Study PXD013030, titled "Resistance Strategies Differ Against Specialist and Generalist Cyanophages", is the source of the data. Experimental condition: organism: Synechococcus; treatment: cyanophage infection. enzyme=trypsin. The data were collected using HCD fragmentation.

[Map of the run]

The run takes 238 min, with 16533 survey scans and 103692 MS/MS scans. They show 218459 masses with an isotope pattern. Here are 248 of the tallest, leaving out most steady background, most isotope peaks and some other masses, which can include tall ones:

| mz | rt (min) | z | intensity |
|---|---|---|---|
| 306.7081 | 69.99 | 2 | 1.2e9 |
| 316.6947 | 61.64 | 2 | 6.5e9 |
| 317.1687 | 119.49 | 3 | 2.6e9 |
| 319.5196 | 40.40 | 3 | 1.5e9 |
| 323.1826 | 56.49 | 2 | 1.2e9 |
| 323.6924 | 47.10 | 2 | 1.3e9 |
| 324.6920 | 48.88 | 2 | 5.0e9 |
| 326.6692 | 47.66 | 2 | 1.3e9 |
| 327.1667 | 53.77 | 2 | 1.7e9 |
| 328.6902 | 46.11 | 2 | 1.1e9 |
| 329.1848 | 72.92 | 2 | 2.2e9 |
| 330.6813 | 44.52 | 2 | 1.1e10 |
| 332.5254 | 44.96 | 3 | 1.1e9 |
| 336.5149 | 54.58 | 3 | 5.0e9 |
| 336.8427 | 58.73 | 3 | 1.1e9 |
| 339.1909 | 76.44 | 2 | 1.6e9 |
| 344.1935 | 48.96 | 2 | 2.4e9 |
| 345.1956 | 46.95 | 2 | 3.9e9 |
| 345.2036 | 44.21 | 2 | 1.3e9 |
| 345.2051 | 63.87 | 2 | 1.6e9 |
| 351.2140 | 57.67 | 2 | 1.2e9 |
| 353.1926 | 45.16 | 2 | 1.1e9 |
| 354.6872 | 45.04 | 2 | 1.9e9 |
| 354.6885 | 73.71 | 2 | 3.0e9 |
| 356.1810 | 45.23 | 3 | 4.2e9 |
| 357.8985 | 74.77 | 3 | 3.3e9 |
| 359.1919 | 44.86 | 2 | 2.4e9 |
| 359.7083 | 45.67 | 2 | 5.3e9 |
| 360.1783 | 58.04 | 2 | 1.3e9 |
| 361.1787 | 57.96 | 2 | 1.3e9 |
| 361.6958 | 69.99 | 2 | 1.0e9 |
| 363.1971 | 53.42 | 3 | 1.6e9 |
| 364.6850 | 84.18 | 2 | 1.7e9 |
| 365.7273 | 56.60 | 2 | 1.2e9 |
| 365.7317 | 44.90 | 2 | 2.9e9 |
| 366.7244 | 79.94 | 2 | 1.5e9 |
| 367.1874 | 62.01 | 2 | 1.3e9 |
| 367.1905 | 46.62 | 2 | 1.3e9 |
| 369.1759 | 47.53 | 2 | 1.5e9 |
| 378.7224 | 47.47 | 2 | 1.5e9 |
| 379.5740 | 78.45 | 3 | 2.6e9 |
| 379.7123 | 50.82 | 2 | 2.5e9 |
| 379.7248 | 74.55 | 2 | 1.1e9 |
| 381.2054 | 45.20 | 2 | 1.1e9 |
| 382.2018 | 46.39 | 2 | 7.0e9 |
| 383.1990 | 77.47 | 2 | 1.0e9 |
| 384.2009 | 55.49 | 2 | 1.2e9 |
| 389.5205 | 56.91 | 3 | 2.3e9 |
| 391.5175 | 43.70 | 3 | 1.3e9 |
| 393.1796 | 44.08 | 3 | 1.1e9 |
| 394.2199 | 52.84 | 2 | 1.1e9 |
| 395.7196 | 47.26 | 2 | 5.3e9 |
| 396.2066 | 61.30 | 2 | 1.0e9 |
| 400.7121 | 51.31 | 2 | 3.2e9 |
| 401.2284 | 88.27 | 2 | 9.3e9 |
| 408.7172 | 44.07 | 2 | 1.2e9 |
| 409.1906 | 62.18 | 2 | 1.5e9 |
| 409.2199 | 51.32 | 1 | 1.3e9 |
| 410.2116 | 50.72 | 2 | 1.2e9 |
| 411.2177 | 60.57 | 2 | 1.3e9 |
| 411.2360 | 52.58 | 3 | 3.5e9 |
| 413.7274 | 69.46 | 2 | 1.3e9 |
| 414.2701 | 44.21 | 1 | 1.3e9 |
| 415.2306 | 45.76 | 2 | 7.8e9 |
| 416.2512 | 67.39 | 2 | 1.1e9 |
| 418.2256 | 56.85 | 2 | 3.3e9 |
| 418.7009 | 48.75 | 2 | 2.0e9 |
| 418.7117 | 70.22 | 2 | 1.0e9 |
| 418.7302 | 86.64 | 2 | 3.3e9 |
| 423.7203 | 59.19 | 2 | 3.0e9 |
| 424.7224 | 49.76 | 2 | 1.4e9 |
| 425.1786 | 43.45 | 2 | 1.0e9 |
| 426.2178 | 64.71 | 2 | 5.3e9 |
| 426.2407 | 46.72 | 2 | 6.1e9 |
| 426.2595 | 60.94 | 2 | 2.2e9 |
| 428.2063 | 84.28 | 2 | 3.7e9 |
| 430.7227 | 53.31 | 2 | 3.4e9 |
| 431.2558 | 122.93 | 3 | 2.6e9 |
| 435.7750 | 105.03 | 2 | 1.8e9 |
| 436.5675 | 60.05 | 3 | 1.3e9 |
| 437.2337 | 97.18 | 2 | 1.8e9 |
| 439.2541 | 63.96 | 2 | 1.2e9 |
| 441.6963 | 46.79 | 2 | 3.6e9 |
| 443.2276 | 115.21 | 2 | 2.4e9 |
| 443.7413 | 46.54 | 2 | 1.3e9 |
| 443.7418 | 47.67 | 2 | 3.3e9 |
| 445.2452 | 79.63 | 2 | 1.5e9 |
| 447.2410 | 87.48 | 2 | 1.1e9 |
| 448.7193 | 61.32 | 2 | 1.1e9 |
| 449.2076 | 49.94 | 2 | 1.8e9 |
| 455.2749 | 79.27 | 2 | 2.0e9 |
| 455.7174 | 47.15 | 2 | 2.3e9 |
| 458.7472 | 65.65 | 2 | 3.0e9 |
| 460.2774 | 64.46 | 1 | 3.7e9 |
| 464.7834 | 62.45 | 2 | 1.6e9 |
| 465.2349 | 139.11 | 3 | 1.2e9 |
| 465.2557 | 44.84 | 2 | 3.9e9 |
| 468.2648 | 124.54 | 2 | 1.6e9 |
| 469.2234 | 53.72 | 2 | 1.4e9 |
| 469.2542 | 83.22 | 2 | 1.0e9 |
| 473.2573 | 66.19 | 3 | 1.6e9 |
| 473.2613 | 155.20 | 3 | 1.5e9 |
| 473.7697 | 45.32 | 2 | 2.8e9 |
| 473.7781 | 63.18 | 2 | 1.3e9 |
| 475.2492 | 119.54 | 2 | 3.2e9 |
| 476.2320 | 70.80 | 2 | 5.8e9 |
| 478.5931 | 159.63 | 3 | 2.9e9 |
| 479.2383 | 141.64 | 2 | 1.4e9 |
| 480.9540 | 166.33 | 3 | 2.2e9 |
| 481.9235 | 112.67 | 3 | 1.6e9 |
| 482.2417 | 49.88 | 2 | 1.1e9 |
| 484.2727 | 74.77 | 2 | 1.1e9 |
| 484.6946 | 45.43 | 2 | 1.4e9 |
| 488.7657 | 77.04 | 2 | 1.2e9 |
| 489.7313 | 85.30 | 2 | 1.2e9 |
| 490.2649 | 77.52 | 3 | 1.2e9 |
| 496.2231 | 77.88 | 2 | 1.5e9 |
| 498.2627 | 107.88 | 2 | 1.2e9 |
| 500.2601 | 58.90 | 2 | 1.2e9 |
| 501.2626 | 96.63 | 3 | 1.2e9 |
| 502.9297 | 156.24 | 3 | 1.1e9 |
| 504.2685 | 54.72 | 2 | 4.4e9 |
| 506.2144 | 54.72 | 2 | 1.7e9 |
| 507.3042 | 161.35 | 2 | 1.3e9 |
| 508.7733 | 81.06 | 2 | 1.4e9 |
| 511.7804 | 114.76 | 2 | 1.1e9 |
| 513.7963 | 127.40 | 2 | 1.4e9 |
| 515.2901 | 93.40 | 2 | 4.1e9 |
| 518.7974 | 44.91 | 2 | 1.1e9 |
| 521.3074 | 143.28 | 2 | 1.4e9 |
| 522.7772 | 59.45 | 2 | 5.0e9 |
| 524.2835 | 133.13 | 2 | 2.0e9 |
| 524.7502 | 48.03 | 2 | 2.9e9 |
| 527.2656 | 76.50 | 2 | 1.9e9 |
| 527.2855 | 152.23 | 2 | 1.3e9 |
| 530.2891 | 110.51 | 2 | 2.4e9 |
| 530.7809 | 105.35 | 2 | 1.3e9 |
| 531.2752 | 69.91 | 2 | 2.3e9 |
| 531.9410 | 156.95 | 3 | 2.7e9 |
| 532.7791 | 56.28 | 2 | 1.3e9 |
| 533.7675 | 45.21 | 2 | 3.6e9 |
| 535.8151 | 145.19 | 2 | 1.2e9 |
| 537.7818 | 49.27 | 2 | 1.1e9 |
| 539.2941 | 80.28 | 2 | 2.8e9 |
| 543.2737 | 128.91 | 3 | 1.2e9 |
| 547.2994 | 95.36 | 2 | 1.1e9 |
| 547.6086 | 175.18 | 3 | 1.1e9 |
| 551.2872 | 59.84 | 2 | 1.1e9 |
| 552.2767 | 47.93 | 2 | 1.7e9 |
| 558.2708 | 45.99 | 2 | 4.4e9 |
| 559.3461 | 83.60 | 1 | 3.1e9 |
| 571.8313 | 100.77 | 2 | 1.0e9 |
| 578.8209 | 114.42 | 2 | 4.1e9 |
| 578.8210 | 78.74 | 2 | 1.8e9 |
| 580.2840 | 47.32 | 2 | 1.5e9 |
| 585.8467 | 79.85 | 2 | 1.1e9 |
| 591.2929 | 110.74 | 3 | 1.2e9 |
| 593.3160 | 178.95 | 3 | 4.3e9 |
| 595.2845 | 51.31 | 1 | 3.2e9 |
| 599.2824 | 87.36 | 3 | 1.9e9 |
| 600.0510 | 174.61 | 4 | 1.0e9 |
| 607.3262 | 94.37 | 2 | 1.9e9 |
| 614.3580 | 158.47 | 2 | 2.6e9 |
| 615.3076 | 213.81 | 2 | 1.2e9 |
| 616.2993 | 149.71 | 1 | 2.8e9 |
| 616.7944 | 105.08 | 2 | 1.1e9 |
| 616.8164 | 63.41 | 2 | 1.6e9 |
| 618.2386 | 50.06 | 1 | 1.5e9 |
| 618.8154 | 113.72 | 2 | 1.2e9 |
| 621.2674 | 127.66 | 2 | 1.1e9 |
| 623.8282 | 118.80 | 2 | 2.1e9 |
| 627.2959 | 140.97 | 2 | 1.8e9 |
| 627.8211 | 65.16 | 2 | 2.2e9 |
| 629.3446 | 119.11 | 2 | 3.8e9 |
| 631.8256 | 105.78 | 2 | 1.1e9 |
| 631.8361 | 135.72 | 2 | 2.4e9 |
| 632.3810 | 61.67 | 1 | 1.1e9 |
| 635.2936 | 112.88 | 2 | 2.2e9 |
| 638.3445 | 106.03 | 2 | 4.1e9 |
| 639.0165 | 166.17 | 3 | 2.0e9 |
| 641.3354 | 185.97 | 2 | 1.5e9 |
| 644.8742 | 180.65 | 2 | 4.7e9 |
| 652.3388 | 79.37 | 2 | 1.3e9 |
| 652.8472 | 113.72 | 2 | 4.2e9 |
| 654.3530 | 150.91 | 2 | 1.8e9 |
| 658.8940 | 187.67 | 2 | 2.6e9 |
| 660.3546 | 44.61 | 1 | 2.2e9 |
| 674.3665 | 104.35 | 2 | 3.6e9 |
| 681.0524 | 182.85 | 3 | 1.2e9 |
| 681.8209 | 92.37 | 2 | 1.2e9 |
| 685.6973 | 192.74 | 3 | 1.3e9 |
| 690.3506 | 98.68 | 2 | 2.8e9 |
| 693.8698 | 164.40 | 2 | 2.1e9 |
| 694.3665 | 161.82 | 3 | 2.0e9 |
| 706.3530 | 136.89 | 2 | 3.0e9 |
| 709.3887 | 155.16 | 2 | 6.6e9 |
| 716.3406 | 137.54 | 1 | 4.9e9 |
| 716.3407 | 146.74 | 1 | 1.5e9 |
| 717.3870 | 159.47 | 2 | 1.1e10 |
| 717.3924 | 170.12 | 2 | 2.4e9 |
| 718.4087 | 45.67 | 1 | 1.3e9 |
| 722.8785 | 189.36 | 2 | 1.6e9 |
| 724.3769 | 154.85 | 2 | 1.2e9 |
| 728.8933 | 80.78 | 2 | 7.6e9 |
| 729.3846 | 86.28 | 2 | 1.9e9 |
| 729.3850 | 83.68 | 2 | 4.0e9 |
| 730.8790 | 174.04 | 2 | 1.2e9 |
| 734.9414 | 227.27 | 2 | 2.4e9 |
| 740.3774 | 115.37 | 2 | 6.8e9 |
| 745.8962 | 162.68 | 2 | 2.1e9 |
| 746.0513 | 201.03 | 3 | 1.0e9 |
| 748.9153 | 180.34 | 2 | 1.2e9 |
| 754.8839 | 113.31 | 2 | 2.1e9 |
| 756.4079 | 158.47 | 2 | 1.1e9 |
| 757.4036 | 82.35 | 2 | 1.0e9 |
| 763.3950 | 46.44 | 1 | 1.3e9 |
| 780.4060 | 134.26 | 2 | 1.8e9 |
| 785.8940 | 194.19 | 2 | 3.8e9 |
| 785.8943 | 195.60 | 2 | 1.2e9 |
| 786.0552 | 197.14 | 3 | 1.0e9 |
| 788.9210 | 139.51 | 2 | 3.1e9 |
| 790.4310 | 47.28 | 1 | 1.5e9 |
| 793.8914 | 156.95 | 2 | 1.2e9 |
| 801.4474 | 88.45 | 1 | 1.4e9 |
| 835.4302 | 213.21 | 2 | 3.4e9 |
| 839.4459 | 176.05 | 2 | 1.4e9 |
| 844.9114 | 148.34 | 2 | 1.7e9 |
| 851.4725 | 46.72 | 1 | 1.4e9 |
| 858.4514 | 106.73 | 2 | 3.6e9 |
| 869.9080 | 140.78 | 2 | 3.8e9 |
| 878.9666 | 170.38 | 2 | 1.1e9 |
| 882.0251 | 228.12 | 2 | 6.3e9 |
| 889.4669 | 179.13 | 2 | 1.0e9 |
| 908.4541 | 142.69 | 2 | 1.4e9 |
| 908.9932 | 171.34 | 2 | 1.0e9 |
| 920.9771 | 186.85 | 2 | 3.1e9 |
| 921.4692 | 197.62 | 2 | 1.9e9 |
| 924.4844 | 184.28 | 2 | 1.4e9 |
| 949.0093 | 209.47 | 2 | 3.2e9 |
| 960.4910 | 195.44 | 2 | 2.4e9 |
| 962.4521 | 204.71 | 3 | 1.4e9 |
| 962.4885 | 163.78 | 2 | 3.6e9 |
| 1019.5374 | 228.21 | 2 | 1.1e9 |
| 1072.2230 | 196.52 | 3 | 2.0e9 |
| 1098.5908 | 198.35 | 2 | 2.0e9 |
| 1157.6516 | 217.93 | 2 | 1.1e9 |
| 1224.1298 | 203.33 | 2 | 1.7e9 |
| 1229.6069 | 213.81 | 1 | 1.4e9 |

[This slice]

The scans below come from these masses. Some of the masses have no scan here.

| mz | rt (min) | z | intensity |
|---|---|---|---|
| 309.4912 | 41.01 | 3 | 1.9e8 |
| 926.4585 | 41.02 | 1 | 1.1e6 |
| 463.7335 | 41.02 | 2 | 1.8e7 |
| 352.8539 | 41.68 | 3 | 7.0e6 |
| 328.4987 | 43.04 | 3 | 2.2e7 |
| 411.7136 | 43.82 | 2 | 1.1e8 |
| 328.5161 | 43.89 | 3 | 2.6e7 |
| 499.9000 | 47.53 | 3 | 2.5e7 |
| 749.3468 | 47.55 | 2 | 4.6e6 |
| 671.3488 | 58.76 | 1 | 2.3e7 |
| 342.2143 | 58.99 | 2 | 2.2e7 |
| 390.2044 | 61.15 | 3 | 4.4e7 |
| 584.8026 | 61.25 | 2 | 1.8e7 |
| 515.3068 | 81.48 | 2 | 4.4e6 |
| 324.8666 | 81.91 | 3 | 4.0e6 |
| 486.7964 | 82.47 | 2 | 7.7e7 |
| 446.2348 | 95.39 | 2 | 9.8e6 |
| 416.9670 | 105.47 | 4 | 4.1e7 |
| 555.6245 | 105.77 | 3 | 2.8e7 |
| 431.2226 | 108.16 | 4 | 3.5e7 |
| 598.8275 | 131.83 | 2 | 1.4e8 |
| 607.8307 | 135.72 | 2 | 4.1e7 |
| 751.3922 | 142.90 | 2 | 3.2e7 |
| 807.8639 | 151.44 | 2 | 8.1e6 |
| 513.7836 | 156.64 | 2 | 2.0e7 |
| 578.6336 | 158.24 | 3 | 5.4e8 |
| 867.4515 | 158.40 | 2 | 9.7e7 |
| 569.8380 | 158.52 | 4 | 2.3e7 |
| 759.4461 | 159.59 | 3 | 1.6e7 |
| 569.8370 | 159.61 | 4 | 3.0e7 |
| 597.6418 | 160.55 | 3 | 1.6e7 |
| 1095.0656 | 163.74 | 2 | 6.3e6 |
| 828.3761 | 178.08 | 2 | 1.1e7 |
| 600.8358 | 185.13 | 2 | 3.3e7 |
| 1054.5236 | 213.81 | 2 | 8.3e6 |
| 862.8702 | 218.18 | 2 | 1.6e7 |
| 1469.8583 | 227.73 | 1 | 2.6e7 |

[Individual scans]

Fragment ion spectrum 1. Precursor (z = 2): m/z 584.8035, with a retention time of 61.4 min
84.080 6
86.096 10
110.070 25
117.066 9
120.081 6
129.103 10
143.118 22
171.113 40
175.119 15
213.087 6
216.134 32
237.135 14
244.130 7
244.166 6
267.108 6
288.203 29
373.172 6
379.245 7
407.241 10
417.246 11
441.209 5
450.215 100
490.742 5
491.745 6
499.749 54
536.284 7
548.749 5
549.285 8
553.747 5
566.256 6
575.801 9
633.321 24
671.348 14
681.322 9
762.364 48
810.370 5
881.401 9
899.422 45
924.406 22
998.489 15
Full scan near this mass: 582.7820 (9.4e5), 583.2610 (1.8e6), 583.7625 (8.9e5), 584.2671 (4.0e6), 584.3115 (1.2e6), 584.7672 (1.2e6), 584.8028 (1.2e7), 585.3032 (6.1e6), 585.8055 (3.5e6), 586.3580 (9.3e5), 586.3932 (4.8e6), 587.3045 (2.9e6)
Interpretation: AVVHETDELR, 0.99
Fragment assignments:
86.096,Imm-L/I
110.070,Imm-H
143.118,a2
171.113,b2
175.119,y1
237.135,int VH
267.108,int HE
288.203,y2
373.172,y6-NH3^2+
379.245,a4
407.241,b4
417.246,y3
441.209,b8^2+
450.215,y7^2+
490.742,y8-H2O^2+
499.749,y8^2+
536.284,b5
549.285,y9^2+
575.801,p-H2O^2+
633.321,y5
762.364,y6
881.401,b8
899.422,y7
998.489,y8

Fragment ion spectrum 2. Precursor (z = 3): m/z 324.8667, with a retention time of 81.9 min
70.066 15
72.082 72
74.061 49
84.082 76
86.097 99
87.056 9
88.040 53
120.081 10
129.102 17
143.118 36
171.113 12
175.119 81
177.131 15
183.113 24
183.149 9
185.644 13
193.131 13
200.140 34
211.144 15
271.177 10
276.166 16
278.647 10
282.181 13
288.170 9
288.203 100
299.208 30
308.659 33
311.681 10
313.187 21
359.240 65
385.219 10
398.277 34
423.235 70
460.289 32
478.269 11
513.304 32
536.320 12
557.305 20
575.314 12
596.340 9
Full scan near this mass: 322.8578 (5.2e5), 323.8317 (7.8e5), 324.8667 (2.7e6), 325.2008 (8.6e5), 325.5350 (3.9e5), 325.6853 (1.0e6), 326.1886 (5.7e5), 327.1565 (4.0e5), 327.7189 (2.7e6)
Interpretation: KGLVDTALR, 0.99
Fragment assignments:
72.082,Imm-V
74.061,Imm-T
84.082,Imm-K-NH3
86.097,Imm-L/I
88.040,Imm-D
143.118,int GL-CO
171.113,int GL
175.119,y1
271.177,y2-NH3
282.181,b3-NH3
288.203,y2
299.208,b3
359.240,y3
398.277,b4
460.289,y4
513.304,b5
557.305,y5-H2O
575.314,y5
596.340,b6-H2O

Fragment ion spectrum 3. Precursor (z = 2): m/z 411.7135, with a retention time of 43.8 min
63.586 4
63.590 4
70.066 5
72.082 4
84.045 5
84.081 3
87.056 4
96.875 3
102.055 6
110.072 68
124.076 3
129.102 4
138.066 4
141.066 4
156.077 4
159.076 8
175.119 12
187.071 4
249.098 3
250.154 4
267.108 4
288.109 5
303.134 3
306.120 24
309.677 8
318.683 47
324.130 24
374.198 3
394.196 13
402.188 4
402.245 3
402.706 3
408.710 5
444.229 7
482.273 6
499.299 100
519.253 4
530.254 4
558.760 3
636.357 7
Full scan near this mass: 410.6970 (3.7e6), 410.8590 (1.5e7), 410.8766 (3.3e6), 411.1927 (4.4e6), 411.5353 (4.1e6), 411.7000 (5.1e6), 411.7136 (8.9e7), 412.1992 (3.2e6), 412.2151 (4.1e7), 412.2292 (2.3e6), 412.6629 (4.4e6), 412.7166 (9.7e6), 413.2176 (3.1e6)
Interpretation: GEHPQVR, 0.95
Fragment assignments:
70.066,Imm-P
72.082,Imm-V
84.045,Imm-E-H2O
102.055,Imm-E
110.072,Imm-H
159.076,a2
175.119,y1
187.071,b2
249.098,int EH-H2O
250.154,y4^2+
267.108,int EH
306.120,b3-H2O
318.683,y5^2+
324.130,b3
374.198,y6-H2O^2+
402.245,y3
402.706,p-H2O^2+
482.273,y4-NH3
499.299,y4
636.357,y5

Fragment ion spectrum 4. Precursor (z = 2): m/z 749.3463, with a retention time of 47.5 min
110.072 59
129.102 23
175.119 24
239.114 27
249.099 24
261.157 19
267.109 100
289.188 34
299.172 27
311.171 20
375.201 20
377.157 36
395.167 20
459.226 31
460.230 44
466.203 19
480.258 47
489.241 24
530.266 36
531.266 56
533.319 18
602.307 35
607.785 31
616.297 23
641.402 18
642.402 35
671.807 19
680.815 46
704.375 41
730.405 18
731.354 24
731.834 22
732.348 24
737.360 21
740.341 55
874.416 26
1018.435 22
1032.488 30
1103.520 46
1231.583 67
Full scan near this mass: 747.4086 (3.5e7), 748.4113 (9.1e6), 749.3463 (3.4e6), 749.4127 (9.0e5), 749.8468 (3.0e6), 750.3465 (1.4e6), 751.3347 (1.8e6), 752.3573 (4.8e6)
Interpretation: HEQAGTHAADAYAR, 0.99
Fragment assignments:
110.072,Imm-H
175.119,y1
239.114,a2
249.099,b2-H2O
267.109,b2
377.157,b3-H2O
395.167,b3
466.203,b4
480.258,y4
607.785,y12-NH3^2+
616.297,y12^2+
671.807,y13-H2O^2+
680.815,y13^2+
737.360,y7
740.341,p-H2O^2+
874.416,y8
1018.435,b10
1032.488,y10
1103.520,y11
1231.583,y12

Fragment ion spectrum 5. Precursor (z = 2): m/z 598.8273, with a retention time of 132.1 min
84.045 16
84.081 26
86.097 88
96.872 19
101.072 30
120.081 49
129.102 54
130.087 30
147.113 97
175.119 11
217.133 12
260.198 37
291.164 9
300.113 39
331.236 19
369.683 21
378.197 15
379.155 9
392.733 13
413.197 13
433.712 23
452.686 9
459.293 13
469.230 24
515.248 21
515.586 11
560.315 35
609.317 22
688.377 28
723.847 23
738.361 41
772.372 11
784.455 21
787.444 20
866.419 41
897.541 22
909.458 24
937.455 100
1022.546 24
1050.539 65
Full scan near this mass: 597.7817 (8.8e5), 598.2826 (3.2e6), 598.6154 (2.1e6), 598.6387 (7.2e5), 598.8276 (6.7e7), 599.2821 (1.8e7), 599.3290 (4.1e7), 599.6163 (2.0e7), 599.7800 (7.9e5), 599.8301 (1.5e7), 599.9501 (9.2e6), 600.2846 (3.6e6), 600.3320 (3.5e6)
Interpretation: C[Pyro-carbamidomethyl]RIPVEQALK, 0.75
Fragment assignments:
84.045,Imm-E-H2O
84.081,Imm-K-NH3
86.097,Imm-L/I
101.072,Imm-Q
129.102,y1-H2O
130.087,y1-NH3
147.113,y1
260.198,y2
300.113,b2
331.236,y3
369.683,b6^2+
392.733,y7^2+
413.197,b3
433.712,b7^2+
459.293,y4
469.230,b8^2+
609.317,b5
738.361,b6
784.455,y7
866.419,b7
897.541,y8
909.458,a8
937.455,b8
1022.546,a9
1050.539,b9

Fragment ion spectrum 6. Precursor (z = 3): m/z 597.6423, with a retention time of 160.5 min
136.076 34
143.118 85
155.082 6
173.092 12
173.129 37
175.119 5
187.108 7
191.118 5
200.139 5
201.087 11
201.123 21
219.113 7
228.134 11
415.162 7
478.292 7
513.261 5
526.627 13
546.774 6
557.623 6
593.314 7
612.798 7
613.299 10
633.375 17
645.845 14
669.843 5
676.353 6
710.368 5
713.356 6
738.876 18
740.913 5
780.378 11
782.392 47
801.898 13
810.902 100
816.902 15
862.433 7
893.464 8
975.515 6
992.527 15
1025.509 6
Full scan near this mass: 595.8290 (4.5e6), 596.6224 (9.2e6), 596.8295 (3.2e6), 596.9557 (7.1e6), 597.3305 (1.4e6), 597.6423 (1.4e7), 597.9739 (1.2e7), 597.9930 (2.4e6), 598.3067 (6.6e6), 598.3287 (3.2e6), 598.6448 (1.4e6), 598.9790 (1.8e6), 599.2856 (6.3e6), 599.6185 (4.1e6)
Interpretation: [Carbamidomethyl]-IGSGEVVAELADDRFR, 0.80
Fragment assignments:
143.118,a1
173.092,int AE-CO
175.119,y1
200.139,a2
201.087,int AE
228.134,b2
478.292,y3
546.774,y9^2+
593.314,y4
645.845,y11^2+
710.368,y12^2+
738.876,y13^2+
782.392,y14^2+
801.898,y15-H2O^2+
810.902,y15^2+

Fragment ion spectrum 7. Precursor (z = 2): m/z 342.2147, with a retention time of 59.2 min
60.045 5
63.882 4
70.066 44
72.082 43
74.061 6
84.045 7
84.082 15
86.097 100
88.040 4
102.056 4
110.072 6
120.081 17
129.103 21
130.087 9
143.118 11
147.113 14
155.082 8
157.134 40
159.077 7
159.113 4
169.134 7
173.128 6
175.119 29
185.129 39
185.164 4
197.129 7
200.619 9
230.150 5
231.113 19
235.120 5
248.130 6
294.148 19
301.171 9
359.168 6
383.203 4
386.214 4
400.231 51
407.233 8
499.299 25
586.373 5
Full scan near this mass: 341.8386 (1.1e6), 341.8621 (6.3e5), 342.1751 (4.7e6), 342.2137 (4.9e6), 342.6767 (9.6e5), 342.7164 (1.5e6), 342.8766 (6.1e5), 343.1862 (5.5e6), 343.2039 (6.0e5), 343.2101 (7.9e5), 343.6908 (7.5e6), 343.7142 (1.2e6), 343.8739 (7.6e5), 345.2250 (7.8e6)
Interpretation: LAVPGAR, 0.75
Fragment assignments:
70.066,Imm-P
72.082,Imm-V
86.097,Imm-L/I
155.082,int PG
157.134,a2
169.134,int VP-CO
175.119,y1
185.129,b2
197.129,int VP
200.619,y4^2+
383.203,y4-NH3
400.231,y4
499.299,y5

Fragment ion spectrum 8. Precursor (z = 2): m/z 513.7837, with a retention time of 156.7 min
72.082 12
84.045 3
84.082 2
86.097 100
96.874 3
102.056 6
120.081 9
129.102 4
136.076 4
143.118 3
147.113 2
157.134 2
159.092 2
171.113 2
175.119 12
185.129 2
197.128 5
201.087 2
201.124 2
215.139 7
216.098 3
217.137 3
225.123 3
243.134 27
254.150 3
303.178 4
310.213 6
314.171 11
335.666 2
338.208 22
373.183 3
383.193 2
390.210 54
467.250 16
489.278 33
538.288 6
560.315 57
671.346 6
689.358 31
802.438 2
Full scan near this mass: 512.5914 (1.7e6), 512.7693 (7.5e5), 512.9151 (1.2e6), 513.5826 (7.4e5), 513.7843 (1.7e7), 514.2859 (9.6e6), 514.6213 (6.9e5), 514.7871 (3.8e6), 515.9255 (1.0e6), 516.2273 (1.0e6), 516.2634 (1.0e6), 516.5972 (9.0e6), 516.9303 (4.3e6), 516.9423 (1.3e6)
Interpretation: [Gln->pyro-Glu]-QLLEAVSQR, 0.99
Fragment assignments:
72.082,Imm-V
84.045,a1
86.097,Imm-L/I
102.056,Imm-E
143.118,int AV-CO
171.113,int AV
175.119,y1
197.128,a2
201.087,int EA
215.139,int LE-CO
216.098,int SQ
225.123,b2
243.134,int LE
303.178,y2
310.213,a3
314.171,int LEA
338.208,b3
373.183,y3-NH3
390.210,y3
467.250,b4
489.278,y4
538.288,b5
560.315,y5
671.346,y6-H2O
689.358,y6
802.438,y7

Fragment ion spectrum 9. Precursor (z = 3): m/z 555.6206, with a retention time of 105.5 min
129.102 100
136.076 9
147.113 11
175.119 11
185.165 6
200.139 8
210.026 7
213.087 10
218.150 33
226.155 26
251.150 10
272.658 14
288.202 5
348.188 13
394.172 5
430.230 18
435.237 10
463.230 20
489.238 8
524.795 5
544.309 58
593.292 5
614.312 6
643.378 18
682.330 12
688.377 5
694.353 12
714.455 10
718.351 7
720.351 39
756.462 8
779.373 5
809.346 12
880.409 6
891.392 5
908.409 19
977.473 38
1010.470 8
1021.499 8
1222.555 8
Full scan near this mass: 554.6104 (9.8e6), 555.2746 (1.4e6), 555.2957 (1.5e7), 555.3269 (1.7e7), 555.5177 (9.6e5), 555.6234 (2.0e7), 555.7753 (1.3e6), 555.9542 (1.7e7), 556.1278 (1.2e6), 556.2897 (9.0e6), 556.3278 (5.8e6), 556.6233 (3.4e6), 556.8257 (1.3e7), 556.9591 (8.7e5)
Interpretation: PKPDIHPTWYPDAK, 0.99
Fragment assignments:
129.102,y1-H2O
136.076,Imm-Y
147.113,y1
200.139,y2-H2O
218.150,y2
226.155,b2
430.230,y4
463.230,int PDIH
489.238,y8^2+
593.292,y5
614.312,y10^2+
688.377,b6
720.351,y12^2+
779.373,y6
977.473,y8

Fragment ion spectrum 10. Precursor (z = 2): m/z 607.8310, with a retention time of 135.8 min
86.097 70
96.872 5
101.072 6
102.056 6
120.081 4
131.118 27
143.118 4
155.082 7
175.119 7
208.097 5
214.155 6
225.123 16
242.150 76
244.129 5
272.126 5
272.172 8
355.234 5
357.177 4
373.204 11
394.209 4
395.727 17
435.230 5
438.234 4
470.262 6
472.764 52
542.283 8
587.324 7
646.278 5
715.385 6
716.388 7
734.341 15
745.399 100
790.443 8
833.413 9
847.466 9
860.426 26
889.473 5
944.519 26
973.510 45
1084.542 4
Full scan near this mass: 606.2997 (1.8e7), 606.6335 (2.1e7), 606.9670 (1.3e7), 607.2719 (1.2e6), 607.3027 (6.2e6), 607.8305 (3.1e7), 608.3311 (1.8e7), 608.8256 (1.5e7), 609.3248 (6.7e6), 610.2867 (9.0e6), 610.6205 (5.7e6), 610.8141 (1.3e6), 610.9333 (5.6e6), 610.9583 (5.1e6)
Interpretation: LQLDPTFQPR, 0.99
Fragment assignments:
86.097,Imm-L/I
101.072,Imm-Q
120.081,Imm-F
175.119,y1
214.155,a2
225.123,b2-NH3
242.150,b2
272.172,y2
355.234,b3
357.177,int QLD
373.204,y6^2+
470.262,b4
542.283,y9-H2O^2+
745.399,y6
860.426,y7
973.510,y8
1084.542,y9-NH3

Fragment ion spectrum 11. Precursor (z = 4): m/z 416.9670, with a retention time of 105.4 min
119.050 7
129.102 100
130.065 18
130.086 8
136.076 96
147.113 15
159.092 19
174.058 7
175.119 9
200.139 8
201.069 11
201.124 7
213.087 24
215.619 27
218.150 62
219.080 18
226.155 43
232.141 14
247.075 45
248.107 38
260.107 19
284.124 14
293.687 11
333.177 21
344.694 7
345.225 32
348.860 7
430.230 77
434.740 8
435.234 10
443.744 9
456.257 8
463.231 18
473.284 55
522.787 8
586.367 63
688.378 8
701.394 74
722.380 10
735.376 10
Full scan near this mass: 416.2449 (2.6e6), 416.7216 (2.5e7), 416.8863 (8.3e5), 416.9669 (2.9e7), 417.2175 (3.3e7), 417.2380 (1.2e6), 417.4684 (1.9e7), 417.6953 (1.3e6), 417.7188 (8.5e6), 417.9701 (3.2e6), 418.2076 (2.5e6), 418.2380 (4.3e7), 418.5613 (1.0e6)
The same neutral mass as scan 9, at another charge and at about the same time. Recurring here: scan 9's b2, b6, y1, y2 and y4.
Interpretation: PKPDIHPTWYPDAK, 0.99
Fragment assignments:
129.102,y1-H2O
130.086,y1-NH3
136.076,Imm-Y
147.113,y1
159.092,Imm-W
200.139,y2-H2O
201.124,y2-NH3
215.619,y4^2+
218.150,y2
226.155,b2
284.124,int PDA
333.177,y3
344.694,b6^2+
430.230,y4
434.740,b8-H2O^2+
435.234,b8-NH3^2+
443.744,b8^2+
463.231,int PDIH
688.378,b6
Probably co-isolated: MDIQLGR, 2+, precursor 416.72. Ions: y1 175.119, y2 232.141, b2 247.075, y3 345.225, y4 473.284, y5 586.367, y6 701.394

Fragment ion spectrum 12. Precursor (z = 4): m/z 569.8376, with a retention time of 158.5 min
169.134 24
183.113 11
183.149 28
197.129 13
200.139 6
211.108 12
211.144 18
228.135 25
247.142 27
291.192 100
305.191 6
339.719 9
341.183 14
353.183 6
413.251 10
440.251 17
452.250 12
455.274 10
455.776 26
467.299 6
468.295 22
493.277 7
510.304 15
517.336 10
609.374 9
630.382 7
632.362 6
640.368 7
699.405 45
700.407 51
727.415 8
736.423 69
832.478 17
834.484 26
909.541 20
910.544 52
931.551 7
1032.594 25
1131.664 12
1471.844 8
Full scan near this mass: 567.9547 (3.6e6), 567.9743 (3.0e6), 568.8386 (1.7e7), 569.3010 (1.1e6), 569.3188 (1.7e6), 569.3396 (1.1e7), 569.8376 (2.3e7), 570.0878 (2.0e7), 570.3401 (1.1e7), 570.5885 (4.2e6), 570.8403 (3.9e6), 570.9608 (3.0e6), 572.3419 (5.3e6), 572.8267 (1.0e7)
Interpretation: IGKNPVPVPDKVTVSLDGLTVK, 0.99
Fragment assignments:
247.142,b5-NH3^2+
305.191,b6^2+
341.183,int PDK
413.251,b4
440.251,int VPDK
493.277,b5-NH3
510.304,b5
517.336,y5
609.374,b6
630.382,y12^2+
632.362,y6
640.368,int PDKVTV
727.415,y14-H2O^2+
736.423,y14^2+
832.478,y8
834.484,y16^2+
931.551,y9
1032.594,y10
1131.664,y11
1471.844,y14

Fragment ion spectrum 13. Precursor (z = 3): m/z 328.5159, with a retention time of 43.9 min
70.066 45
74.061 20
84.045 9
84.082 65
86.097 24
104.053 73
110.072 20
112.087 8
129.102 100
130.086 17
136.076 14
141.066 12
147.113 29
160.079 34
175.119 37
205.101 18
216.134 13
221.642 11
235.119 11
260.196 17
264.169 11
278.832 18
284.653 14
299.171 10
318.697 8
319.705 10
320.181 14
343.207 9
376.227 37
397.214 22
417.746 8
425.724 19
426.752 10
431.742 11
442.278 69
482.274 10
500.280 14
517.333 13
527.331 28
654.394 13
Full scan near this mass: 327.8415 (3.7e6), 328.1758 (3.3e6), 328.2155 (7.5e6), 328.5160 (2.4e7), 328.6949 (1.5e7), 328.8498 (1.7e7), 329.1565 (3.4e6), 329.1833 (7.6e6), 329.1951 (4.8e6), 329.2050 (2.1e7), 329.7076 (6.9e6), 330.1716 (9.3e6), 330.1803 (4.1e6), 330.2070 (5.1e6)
Interpretation: MTPHKEIK, 0.99
Fragment assignments:
70.066,Imm-P
74.061,y1^2+
84.045,Imm-E-H2O
84.082,Imm-K-NH3
86.097,Imm-L/I
104.053,Imm-M
110.072,Imm-H
129.102,y1-H2O
130.086,y1-NH3
147.113,y1
205.101,a2
260.196,y2
318.697,y5-H2O^2+
376.227,y6^2+
417.746,y7-H2O^2+
426.752,y7^2+
517.333,y4
654.394,y5

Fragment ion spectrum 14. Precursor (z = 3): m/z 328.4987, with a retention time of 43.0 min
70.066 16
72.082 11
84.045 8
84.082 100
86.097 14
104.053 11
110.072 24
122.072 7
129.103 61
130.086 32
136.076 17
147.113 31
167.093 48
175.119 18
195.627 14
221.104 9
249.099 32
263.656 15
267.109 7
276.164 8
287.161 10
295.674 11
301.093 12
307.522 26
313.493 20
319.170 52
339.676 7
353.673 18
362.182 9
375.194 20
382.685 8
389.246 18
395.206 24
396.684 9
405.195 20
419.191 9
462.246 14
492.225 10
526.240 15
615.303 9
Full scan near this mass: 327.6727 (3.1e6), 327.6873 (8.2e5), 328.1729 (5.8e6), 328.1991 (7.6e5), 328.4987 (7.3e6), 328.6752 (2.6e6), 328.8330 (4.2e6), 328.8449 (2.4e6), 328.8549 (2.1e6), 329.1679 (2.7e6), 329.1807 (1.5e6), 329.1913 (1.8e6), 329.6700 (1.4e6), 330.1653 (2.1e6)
Interpretation: [Carbamidomethyl]-HSGRPGGMK, 0.30; alternatively H[Carbamidomethyl]SGRPGGMK, 0.10
Too few site-determining ions to place the modification firmly.
Fragment assignments for the first candidate:
70.066,Imm-P
84.082,Imm-K-NH3
104.053,Imm-M
110.072,Imm-H
129.103,y1-H2O
130.086,y1-NH3
147.113,y1
167.093,a1
353.673,b7^2+
395.206,y8^2+
419.191,b8^2+

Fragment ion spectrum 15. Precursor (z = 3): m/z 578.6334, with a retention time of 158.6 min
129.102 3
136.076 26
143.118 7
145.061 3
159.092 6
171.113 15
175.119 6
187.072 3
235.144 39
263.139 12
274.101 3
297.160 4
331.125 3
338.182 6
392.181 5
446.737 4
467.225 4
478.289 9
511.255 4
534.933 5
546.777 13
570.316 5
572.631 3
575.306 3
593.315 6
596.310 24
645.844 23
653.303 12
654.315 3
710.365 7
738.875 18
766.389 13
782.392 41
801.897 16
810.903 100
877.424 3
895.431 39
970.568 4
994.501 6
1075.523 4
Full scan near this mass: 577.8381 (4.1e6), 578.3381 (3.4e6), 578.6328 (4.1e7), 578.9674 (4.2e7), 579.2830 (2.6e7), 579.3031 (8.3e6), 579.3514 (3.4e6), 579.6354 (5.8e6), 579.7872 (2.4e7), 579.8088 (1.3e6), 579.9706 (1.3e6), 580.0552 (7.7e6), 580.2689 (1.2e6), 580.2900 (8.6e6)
Interpretation: IGSGEVVAELADDRFR, 0.99
Fragment assignments:
143.118,a2
145.061,int GS
171.113,b2
175.119,y1
187.072,int GE
297.160,y4^2+
331.125,int GSGE
446.737,y7^2+
478.289,y3
511.255,y8^2+
546.777,y9^2+
572.631,p-H2O^3+
575.306,y4-H2O
593.315,y4
596.310,y10^2+
645.844,y11^2+
710.365,y12^2+
738.875,y13^2+
782.392,y14^2+
801.897,y15-H2O^2+
810.903,y15^2+
1075.523,y9-NH3

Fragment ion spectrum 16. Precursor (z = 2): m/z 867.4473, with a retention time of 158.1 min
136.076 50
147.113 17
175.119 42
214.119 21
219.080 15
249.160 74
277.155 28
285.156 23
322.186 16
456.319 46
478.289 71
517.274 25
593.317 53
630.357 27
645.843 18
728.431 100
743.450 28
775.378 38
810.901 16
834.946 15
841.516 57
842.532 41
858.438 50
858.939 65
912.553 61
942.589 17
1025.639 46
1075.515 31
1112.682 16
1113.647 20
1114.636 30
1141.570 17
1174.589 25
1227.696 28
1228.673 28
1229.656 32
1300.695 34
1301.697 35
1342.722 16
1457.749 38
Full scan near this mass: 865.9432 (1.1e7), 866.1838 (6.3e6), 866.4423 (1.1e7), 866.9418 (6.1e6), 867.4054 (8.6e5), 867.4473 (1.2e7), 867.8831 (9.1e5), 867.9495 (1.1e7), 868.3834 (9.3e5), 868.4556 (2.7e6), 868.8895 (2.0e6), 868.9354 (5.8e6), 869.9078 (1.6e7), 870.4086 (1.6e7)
The same neutral mass as scan 15, in a different charge state and at about the same time. The peaks in common include scan 15's y1, y3, y4, y11^2+ and y15^2+.
Interpretation: IGSGEVVAELADDRFR, 0.90
Fragment assignments:
175.119,y1
322.186,y2
478.289,y3
593.317,y4
645.843,y11^2+
810.901,y15^2+
858.438,p-H2O^2+
858.939,p-NH3^2+
1075.515,y9-NH3
1141.570,b12
1174.589,y10-NH3

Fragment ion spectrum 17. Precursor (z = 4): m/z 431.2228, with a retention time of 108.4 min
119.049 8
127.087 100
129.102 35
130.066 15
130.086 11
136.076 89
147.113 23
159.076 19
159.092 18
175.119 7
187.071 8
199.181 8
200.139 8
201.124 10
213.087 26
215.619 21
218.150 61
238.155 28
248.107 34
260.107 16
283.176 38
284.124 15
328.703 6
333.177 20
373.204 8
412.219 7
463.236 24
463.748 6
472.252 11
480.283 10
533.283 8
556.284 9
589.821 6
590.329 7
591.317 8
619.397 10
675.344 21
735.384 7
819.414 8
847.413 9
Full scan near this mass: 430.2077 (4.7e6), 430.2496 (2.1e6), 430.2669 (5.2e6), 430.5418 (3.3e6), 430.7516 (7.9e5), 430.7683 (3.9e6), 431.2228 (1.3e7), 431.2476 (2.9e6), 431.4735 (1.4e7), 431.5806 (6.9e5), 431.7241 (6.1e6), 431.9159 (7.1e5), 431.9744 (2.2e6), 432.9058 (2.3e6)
Relative to scan 9, the neutral mass is about 57.02 Da heavier. The peaks in common include that scan's y1 and y2. Moved by the same mass: scan 9's b2 to 283.176.
Interpretation: [Carbamidomethyl]-PKPDIHPTWYPDAK, 0.55; alternatively PK[Carbamidomethyl]PDIHPTWYPDAK, 0.20
Too few site-determining ions to place the modification firmly.
Fragment assignments for the first candidate:
127.087,a1
129.102,y1-H2O
130.086,y1-NH3
136.076,Imm-Y
147.113,y1
159.076,int DA-CO
159.092,Imm-W
187.071,int DA
200.139,y2-H2O
201.124,y2-NH3
213.087,int PD
215.619,y4^2+
218.150,y2
283.176,b2
284.124,int PDA
333.177,y3
373.204,b6^2+
412.219,y4-H2O
472.252,b8^2+
556.284,b9-H2O^2+
590.329,b5-H2O
591.317,b5-NH3

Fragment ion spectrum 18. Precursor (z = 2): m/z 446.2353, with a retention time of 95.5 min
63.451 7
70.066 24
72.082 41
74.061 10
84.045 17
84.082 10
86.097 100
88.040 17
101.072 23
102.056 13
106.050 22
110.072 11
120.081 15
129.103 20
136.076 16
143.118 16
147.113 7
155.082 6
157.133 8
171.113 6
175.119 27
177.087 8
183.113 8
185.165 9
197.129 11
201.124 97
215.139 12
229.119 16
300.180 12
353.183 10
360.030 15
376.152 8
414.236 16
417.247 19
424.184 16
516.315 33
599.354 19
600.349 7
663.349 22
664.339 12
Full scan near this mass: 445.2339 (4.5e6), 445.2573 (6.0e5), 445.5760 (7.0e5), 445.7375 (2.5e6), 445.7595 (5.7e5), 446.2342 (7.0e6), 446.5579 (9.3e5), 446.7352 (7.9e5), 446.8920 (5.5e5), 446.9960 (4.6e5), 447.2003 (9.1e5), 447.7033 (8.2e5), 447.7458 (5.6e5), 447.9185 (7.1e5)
Interpretation: DLM[Oxidation]VIER, 0.95
Fragment assignments:
72.082,Imm-V
84.045,Imm-E-H2O
86.097,Imm-L/I
88.040,a1
102.056,Imm-E
175.119,y1
201.124,a2
229.119,b2
376.152,b3
414.236,p-CH4SO^2+
417.247,y3
516.315,y4
599.354,y5-CH4SO
663.349,y5

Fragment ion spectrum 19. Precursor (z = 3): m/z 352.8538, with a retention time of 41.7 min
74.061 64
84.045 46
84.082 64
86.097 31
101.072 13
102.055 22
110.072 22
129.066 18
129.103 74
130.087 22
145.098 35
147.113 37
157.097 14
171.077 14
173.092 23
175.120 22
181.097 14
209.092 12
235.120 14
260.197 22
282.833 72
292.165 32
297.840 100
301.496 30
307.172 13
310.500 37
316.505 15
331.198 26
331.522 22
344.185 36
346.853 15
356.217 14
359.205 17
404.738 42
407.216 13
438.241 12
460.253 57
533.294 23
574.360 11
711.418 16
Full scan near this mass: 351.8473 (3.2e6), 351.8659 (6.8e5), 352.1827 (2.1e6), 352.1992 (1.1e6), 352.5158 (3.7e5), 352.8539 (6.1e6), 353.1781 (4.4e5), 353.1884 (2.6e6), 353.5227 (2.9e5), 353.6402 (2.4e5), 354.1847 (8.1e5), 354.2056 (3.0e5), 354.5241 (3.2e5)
Against scan 13, this peptide measures about 73.01 Da heavier. Shared peaks include scan 13's y1, y1^2+ and y2.
Interpretation: M[Oxidation]TPHK[Carbamidomethyl]EIK, 0.60; alternatively M[Oxidation]TPHKE[Carbamidomethyl]IK, 0.15
Too few site-determining ions to place the modification firmly.
Fragment assignments for the first candidate:
74.061,y1^2+
84.045,Imm-E-H2O
84.082,Imm-K-NH3
86.097,Imm-L/I
102.055,Imm-E
110.072,Imm-H
129.103,y1-H2O
130.087,y1-NH3
147.113,y1
260.197,y2
331.522,p-CH4SO^3+
346.853,p-H2O^3+
356.217,y5^2+
404.738,y6^2+
574.360,y4
711.418,y5

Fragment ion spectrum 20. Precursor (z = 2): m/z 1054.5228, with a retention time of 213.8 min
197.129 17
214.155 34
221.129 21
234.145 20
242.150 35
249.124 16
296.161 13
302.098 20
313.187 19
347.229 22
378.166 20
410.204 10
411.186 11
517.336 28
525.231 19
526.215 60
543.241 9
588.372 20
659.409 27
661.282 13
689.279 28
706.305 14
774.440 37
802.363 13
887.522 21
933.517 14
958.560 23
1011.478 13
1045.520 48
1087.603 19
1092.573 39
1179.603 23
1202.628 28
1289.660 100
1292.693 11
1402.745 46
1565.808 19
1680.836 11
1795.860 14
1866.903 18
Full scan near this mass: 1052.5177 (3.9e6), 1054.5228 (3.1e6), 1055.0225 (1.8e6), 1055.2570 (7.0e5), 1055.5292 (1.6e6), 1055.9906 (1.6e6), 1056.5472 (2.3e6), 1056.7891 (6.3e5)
Interpretation: QLADDYLSDEAIDAAGLLSK, 0.99
Fragment assignments:
214.155,a2
234.145,y2
242.150,b2
296.161,b3-NH3
302.098,int ADD
313.187,b3
347.229,y3
410.204,b4-H2O
411.186,b4-NH3
517.336,y5
525.231,b5-H2O
526.215,b5-NH3
543.241,b5
588.372,y6
659.409,y7
689.279,b6-NH3
706.305,b6
774.440,y8
802.363,b7-NH3
887.522,y9
958.560,y10
1045.520,p-H2O^2+
1087.603,y11
1202.628,y12
1289.660,y13
1402.745,y14
1565.808,y15
1680.836,y16
1795.860,y17
1866.903,y18

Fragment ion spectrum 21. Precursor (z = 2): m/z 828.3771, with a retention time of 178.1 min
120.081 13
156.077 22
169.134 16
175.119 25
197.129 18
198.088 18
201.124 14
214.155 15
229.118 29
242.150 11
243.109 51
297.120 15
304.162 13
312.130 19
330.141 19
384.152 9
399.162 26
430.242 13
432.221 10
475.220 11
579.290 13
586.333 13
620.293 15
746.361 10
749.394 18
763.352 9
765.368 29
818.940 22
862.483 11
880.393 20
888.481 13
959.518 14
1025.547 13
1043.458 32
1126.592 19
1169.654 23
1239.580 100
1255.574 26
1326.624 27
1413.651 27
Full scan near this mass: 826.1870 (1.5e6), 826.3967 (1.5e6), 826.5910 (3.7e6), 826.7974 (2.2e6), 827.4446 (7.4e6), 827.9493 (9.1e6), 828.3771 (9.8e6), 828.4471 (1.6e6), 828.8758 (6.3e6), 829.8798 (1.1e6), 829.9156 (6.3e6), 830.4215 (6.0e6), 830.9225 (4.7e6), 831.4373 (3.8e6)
Interpretation: [Carbamidomethyl]-ANSSPVYDWFQER, 0.70
Fragment assignments:
120.081,Imm-F
169.134,int PV-CO
175.119,y1
197.129,int PV
243.109,b2
304.162,y2
312.130,b3-H2O
330.141,b3
399.162,b4-H2O
432.221,y3
475.220,int PVYD
579.290,y4
620.293,y9^2+
765.368,y5
880.393,y6
1043.458,y7
1239.580,y9
1326.624,y10
1413.651,y11

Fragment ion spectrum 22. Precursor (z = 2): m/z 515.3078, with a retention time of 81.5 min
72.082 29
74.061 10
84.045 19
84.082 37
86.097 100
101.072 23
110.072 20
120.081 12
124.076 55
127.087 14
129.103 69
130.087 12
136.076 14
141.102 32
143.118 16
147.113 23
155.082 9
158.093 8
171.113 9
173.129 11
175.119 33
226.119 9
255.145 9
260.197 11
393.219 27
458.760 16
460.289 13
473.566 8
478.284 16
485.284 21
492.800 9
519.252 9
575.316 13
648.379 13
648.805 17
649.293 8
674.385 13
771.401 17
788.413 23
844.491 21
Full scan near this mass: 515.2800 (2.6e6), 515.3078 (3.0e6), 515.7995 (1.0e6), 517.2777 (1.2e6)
Interpretation: [Carbamidomethyl]-KGLVDTALR, 0.40; alternatively K[Carbamidomethyl]GLVDTALR, 0.25
Too few site-determining ions to place the modification firmly.
Fragment assignments for the first candidate:
72.082,Imm-V
74.061,Imm-T
84.082,Imm-K-NH3
86.097,Imm-L/I
158.093,y1-NH3
175.119,y1
226.119,b2-NH3
460.289,y4
575.316,y5
674.385,y6
844.491,y8

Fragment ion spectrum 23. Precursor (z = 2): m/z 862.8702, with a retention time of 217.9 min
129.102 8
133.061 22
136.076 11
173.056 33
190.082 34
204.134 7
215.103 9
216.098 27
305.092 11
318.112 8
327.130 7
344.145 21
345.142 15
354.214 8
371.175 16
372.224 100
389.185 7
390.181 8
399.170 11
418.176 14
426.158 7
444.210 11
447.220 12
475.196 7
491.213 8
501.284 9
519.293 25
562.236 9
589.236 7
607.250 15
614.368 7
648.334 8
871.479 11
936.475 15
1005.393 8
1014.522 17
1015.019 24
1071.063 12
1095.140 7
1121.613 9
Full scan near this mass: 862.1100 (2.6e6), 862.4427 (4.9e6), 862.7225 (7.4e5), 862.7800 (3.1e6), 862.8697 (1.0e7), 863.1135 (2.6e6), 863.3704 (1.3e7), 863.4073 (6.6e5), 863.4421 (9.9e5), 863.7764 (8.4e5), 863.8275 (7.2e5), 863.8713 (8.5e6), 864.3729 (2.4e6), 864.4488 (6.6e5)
Interpretation: EMGVYFDYIC[Carbamidomethyl]SGLGN, 0.90
Fragment assignments:
133.061,y1
136.076,Imm-Y
173.056,y2-NH3
190.082,y2
305.092,int C[Carbamidomethyl]SG
318.112,b3
399.170,b4-H2O
418.176,int IC[Carbamidomethyl]SG
447.220,y5
562.236,b5-H2O
589.236,y6-H2O
607.250,y6
1005.393,b8

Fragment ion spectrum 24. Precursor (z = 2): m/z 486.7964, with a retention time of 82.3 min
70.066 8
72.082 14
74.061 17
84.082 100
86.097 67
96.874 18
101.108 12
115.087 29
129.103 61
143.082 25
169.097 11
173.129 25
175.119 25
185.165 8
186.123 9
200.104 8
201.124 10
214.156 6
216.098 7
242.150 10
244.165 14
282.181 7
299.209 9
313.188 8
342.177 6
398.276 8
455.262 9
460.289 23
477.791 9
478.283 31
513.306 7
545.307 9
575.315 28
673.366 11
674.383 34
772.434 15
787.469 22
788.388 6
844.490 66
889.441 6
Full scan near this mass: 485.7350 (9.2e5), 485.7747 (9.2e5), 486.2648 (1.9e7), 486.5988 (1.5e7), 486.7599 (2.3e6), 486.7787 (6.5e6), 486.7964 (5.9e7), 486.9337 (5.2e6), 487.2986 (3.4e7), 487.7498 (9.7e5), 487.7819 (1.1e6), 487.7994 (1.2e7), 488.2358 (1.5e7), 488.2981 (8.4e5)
Same neutral mass as scan 2, in a different charge state and at about the same time. Recurring here: scan 2's b3, b4, b5, y1, y4 and y5.
Interpretation: KGLVDTALR, 0.99
Fragment assignments:
72.082,Imm-V
74.061,Imm-T
84.082,Imm-K-NH3
86.097,Imm-L/I
101.108,a1
169.097,b2-NH3
175.119,y1
186.123,b2
282.181,b3-NH3
299.209,b3
398.276,b4
460.289,y4
477.791,p-H2O^2+
478.283,p-NH3^2+
513.306,b5
575.315,y5
674.383,y6
787.469,y7
844.490,y8
Probably co-isolated: AAAGALITNTNSQPK, 3+, precursor 486.26. Ions: b2 143.082, y2 244.165, b5 342.177, b6 455.262, y7 788.388, y8 889.441

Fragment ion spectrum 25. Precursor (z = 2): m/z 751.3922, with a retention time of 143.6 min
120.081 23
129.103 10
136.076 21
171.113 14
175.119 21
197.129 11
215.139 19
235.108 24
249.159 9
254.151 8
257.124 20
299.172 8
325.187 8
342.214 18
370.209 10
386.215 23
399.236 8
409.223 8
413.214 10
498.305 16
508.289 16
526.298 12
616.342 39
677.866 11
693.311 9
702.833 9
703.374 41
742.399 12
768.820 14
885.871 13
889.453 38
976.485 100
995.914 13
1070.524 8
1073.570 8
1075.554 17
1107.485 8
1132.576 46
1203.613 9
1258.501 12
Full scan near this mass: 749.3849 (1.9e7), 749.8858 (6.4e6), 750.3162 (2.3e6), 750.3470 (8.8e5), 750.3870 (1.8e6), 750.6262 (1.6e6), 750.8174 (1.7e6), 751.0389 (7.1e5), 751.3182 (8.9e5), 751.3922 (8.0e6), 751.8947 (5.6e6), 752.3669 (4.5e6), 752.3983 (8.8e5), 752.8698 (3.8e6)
Interpretation: LGAGAGVSWSPSSGLR, 0.99
Fragment assignments:
171.113,b2
175.119,y1
257.124,int GAGA
299.172,b4
342.214,a5
370.209,b5
409.223,b6-H2O
498.305,a7
508.289,b7-H2O
526.298,b7
616.342,y6
703.374,y7
889.453,y8
976.485,y9
1070.524,b12
1075.554,y10
1132.576,y11
1203.613,y12

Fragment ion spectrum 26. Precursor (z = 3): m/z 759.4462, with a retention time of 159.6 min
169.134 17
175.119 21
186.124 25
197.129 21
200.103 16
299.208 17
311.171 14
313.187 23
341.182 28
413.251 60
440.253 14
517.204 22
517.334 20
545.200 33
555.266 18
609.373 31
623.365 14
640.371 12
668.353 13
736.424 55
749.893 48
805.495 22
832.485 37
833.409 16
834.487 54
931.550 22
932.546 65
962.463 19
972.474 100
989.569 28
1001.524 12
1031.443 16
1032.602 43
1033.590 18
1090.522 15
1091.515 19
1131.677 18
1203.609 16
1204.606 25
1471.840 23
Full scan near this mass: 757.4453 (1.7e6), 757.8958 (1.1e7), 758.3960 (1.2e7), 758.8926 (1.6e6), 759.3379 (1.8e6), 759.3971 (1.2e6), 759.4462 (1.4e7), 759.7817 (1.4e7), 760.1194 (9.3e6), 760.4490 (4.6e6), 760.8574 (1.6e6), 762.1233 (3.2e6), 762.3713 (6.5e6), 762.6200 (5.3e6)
The same neutral mass as scan 12, at another charge. Shared peaks include scan 12's b6, y5, y8, y9, y10, y14, y14^2+ and y16^2+.
Interpretation: IGKNPVPVPDKVTVSLDGLTVK, 0.90
Fragment assignments:
169.134,int PV-CO
186.124,int GK
197.129,int PV
299.208,b3
311.171,int NPV
341.182,int PDK
413.251,b4
440.253,int VPDK
517.334,y5
609.373,b6
640.371,int PDKVTV
736.424,y14^2+
805.495,b8
832.485,y8
834.487,y16^2+
931.550,y9
932.546,y18^2+
989.569,y19^2+
1032.602,y10
1471.840,y14

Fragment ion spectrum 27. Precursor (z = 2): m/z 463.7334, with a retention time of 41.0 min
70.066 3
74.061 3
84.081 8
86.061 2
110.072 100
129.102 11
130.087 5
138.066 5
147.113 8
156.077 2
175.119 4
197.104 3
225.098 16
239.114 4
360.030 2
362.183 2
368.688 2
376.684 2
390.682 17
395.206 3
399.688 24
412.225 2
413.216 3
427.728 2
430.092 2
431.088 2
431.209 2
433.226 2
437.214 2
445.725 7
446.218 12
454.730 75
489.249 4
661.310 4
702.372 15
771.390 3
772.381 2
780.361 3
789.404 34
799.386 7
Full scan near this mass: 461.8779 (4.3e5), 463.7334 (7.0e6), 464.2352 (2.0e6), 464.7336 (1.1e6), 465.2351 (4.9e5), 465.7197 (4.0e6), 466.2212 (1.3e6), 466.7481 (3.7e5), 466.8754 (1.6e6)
Interpretation: HSGRPGGMK, 0.90
Fragment assignments:
70.066,Imm-P
84.081,Imm-K-NH3
110.072,Imm-H
129.102,y1-H2O
130.087,y1-NH3
147.113,y1
197.104,a2
225.098,b2
390.682,b8^2+
395.206,y8^2+
454.730,p-H2O^2+
489.249,y5
702.372,y7
771.390,y8-H2O
772.381,y8-NH3
780.361,b8
789.404,y8

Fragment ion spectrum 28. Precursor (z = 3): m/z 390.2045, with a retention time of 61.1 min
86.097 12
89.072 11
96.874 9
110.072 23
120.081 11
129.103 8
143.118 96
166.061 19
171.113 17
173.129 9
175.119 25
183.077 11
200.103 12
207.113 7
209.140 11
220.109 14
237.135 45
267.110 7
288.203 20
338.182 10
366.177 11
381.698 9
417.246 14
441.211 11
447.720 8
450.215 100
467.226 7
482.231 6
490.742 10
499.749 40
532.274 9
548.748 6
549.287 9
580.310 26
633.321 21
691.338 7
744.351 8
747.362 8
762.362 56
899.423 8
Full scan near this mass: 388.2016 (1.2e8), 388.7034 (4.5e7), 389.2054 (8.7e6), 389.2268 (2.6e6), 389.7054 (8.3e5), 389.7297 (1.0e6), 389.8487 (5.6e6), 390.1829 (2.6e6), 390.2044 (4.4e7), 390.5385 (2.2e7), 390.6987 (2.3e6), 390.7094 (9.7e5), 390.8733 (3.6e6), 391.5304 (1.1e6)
Same neutral mass as scan 1, at another charge and at about the same time. Shared peaks include that scan's y2, y3, y5, y6, y7, y7^2+, y8^2+ and y9^2+.
Interpretation: AVVHETDELR, 0.99
Fragment assignments:
86.097,Imm-L/I
110.072,Imm-H
143.118,a2
171.113,b2
175.119,y1
209.140,int VH-CO
237.135,int VH
267.110,int HE
288.203,y2
366.177,int VHE
417.246,y3
450.215,y7^2+
467.226,int VHET
490.742,y8-H2O^2+
499.749,y8^2+
532.274,y4
549.287,y9^2+
633.321,y5
744.351,y6-H2O
762.362,y6
899.423,y7

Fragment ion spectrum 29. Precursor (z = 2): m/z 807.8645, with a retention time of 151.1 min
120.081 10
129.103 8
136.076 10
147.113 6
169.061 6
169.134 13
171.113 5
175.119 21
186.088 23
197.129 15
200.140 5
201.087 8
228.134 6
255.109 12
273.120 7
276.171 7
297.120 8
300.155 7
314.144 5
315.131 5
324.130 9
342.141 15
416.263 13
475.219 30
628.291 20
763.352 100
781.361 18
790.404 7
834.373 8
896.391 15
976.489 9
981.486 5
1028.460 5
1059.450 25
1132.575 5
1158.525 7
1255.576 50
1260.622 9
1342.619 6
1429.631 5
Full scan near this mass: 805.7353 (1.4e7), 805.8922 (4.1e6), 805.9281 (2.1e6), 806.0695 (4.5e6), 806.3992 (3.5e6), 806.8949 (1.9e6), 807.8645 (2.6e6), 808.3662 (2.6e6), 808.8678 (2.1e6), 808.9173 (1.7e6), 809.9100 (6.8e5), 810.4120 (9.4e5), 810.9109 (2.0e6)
Interpretation: ANSSPVYDW[Oxidation]FQER, 0.70
Fragment assignments:
120.081,Imm-F
136.076,Imm-Y
169.061,b2-NH3
169.134,int PV-CO
175.119,y1
186.088,b2
197.129,int PV
255.109,b3-H2O
273.120,b3
342.141,b4-H2O
475.219,int PVYD
628.291,y9^2+
763.352,y5-H2O
781.361,y5
896.391,y6
1059.450,y7
1158.525,y8
1255.576,y9
1342.619,y10
1429.631,y11

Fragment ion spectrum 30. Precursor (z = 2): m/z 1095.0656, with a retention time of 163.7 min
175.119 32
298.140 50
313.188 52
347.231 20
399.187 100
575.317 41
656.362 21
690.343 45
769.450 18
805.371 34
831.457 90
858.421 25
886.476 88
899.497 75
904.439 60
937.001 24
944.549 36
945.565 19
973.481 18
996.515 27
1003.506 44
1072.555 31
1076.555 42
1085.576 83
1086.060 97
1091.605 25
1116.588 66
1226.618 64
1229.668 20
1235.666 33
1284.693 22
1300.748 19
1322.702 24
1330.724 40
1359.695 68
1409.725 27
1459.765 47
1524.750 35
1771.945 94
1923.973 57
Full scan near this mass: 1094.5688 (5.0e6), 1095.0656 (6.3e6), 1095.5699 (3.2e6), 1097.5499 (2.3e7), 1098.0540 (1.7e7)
Interpretation: [Carbamyl]-TATTPSKETILVVDDEASIR, 0.75
Fragment assignments:
175.119,y1
313.188,int PSK
575.317,y5
656.362,int PSKETI
690.343,y6
805.371,y7
886.476,y16^2+
904.439,y8
937.001,y17^2+
1003.506,y9
1086.060,p-H2O^2+
1116.588,y10
1229.668,y11
1330.724,y12
1459.765,y13
1771.945,y16

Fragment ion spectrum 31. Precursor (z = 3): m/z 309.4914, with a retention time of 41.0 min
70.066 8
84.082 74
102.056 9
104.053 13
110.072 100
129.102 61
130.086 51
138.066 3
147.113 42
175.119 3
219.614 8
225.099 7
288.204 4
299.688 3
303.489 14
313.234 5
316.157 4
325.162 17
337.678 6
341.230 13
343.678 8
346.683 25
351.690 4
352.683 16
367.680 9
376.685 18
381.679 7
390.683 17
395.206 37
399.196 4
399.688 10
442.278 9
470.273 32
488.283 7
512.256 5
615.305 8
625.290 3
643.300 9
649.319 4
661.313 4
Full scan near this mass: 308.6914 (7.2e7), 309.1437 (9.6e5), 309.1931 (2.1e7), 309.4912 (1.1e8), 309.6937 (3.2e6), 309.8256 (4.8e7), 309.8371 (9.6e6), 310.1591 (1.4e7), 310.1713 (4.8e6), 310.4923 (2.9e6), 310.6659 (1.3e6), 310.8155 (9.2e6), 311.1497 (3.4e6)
The same neutral mass as scan 27, at another charge and at about the same time. Shared peaks include that scan's b2, b8^2+, y1 and y8^2+.
Interpretation: HSGRPGGMK, 0.90
Fragment assignments:
70.066,Imm-P
84.082,Imm-K-NH3
104.053,Imm-M
110.072,Imm-H
129.102,y1-H2O
130.086,y1-NH3
147.113,y1
219.614,b4^2+
225.099,b2
303.489,p-H2O^3+
316.157,b7-H2O^2+
325.162,b7^2+
351.690,y7^2+
381.679,b8-H2O^2+
390.683,b8^2+
395.206,y8^2+
649.319,b7

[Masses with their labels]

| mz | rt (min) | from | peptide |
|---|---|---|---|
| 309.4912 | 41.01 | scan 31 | HSGRPGGMK |
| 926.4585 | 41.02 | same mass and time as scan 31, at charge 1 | HSGRPGGMK |
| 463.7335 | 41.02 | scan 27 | HSGRPGGMK |
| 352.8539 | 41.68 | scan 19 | M[Oxidation]TPHK[Carbamidomethyl]EIK (uncertain) |
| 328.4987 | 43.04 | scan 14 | [Carbamidomethyl]-HSGRPGGMK (only a guess) |
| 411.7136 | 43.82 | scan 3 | GEHPQVR |
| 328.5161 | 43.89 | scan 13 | MTPHKEIK |
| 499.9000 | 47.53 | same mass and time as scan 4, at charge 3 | HEQAGTHAADAYAR |
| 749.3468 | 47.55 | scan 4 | HEQAGTHAADAYAR |
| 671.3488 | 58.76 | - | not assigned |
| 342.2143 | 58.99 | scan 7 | LAVPGAR (uncertain) |
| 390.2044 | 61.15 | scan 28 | AVVHETDELR |
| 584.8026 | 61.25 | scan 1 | AVVHETDELR |
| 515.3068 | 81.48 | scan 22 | [Carbamidomethyl]-KGLVDTALR (only a guess) |
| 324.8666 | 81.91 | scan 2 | KGLVDTALR |
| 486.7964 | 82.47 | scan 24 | KGLVDTALR |
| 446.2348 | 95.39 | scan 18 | DLM[Oxidation]VIER |
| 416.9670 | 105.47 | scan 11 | PKPDIHPTWYPDAK |
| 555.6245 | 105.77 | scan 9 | PKPDIHPTWYPDAK |
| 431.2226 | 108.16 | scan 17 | [Carbamidomethyl]-PKPDIHPTWYPDAK (uncertain) |
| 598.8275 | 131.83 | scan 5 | C[Pyro-carbamidomethyl]RIPVEQALK (uncertain) |
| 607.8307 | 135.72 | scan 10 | LQLDPTFQPR |
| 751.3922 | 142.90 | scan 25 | LGAGAGVSWSPSSGLR |
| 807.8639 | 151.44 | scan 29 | ANSSPVYDW[Oxidation]FQER (uncertain) |
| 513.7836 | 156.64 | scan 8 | [Gln->pyro-Glu]-QLLEAVSQR |
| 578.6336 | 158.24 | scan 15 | IGSGEVVAELADDRFR |
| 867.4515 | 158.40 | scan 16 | IGSGEVVAELADDRFR |
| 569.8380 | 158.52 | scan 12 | IGKNPVPVPDKVTVSLDGLTVK |
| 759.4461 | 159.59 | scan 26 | IGKNPVPVPDKVTVSLDGLTVK |
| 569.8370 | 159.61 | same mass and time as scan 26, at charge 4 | IGKNPVPVPDKVTVSLDGLTVK |
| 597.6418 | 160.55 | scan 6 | [Carbamidomethyl]-IGSGEVVAELADDRFR (uncertain) |
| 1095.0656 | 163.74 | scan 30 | [Carbamyl]-TATTPSKETILVVDDEASIR (uncertain) |
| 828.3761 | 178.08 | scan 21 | [Carbamidomethyl]-ANSSPVYDWFQER (uncertain) |
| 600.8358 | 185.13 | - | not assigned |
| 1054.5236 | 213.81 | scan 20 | QLADDYLSDEAIDAAGLLSK |
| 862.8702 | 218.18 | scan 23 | EMGVYFDYIC[Carbamidomethyl]SGLGN |
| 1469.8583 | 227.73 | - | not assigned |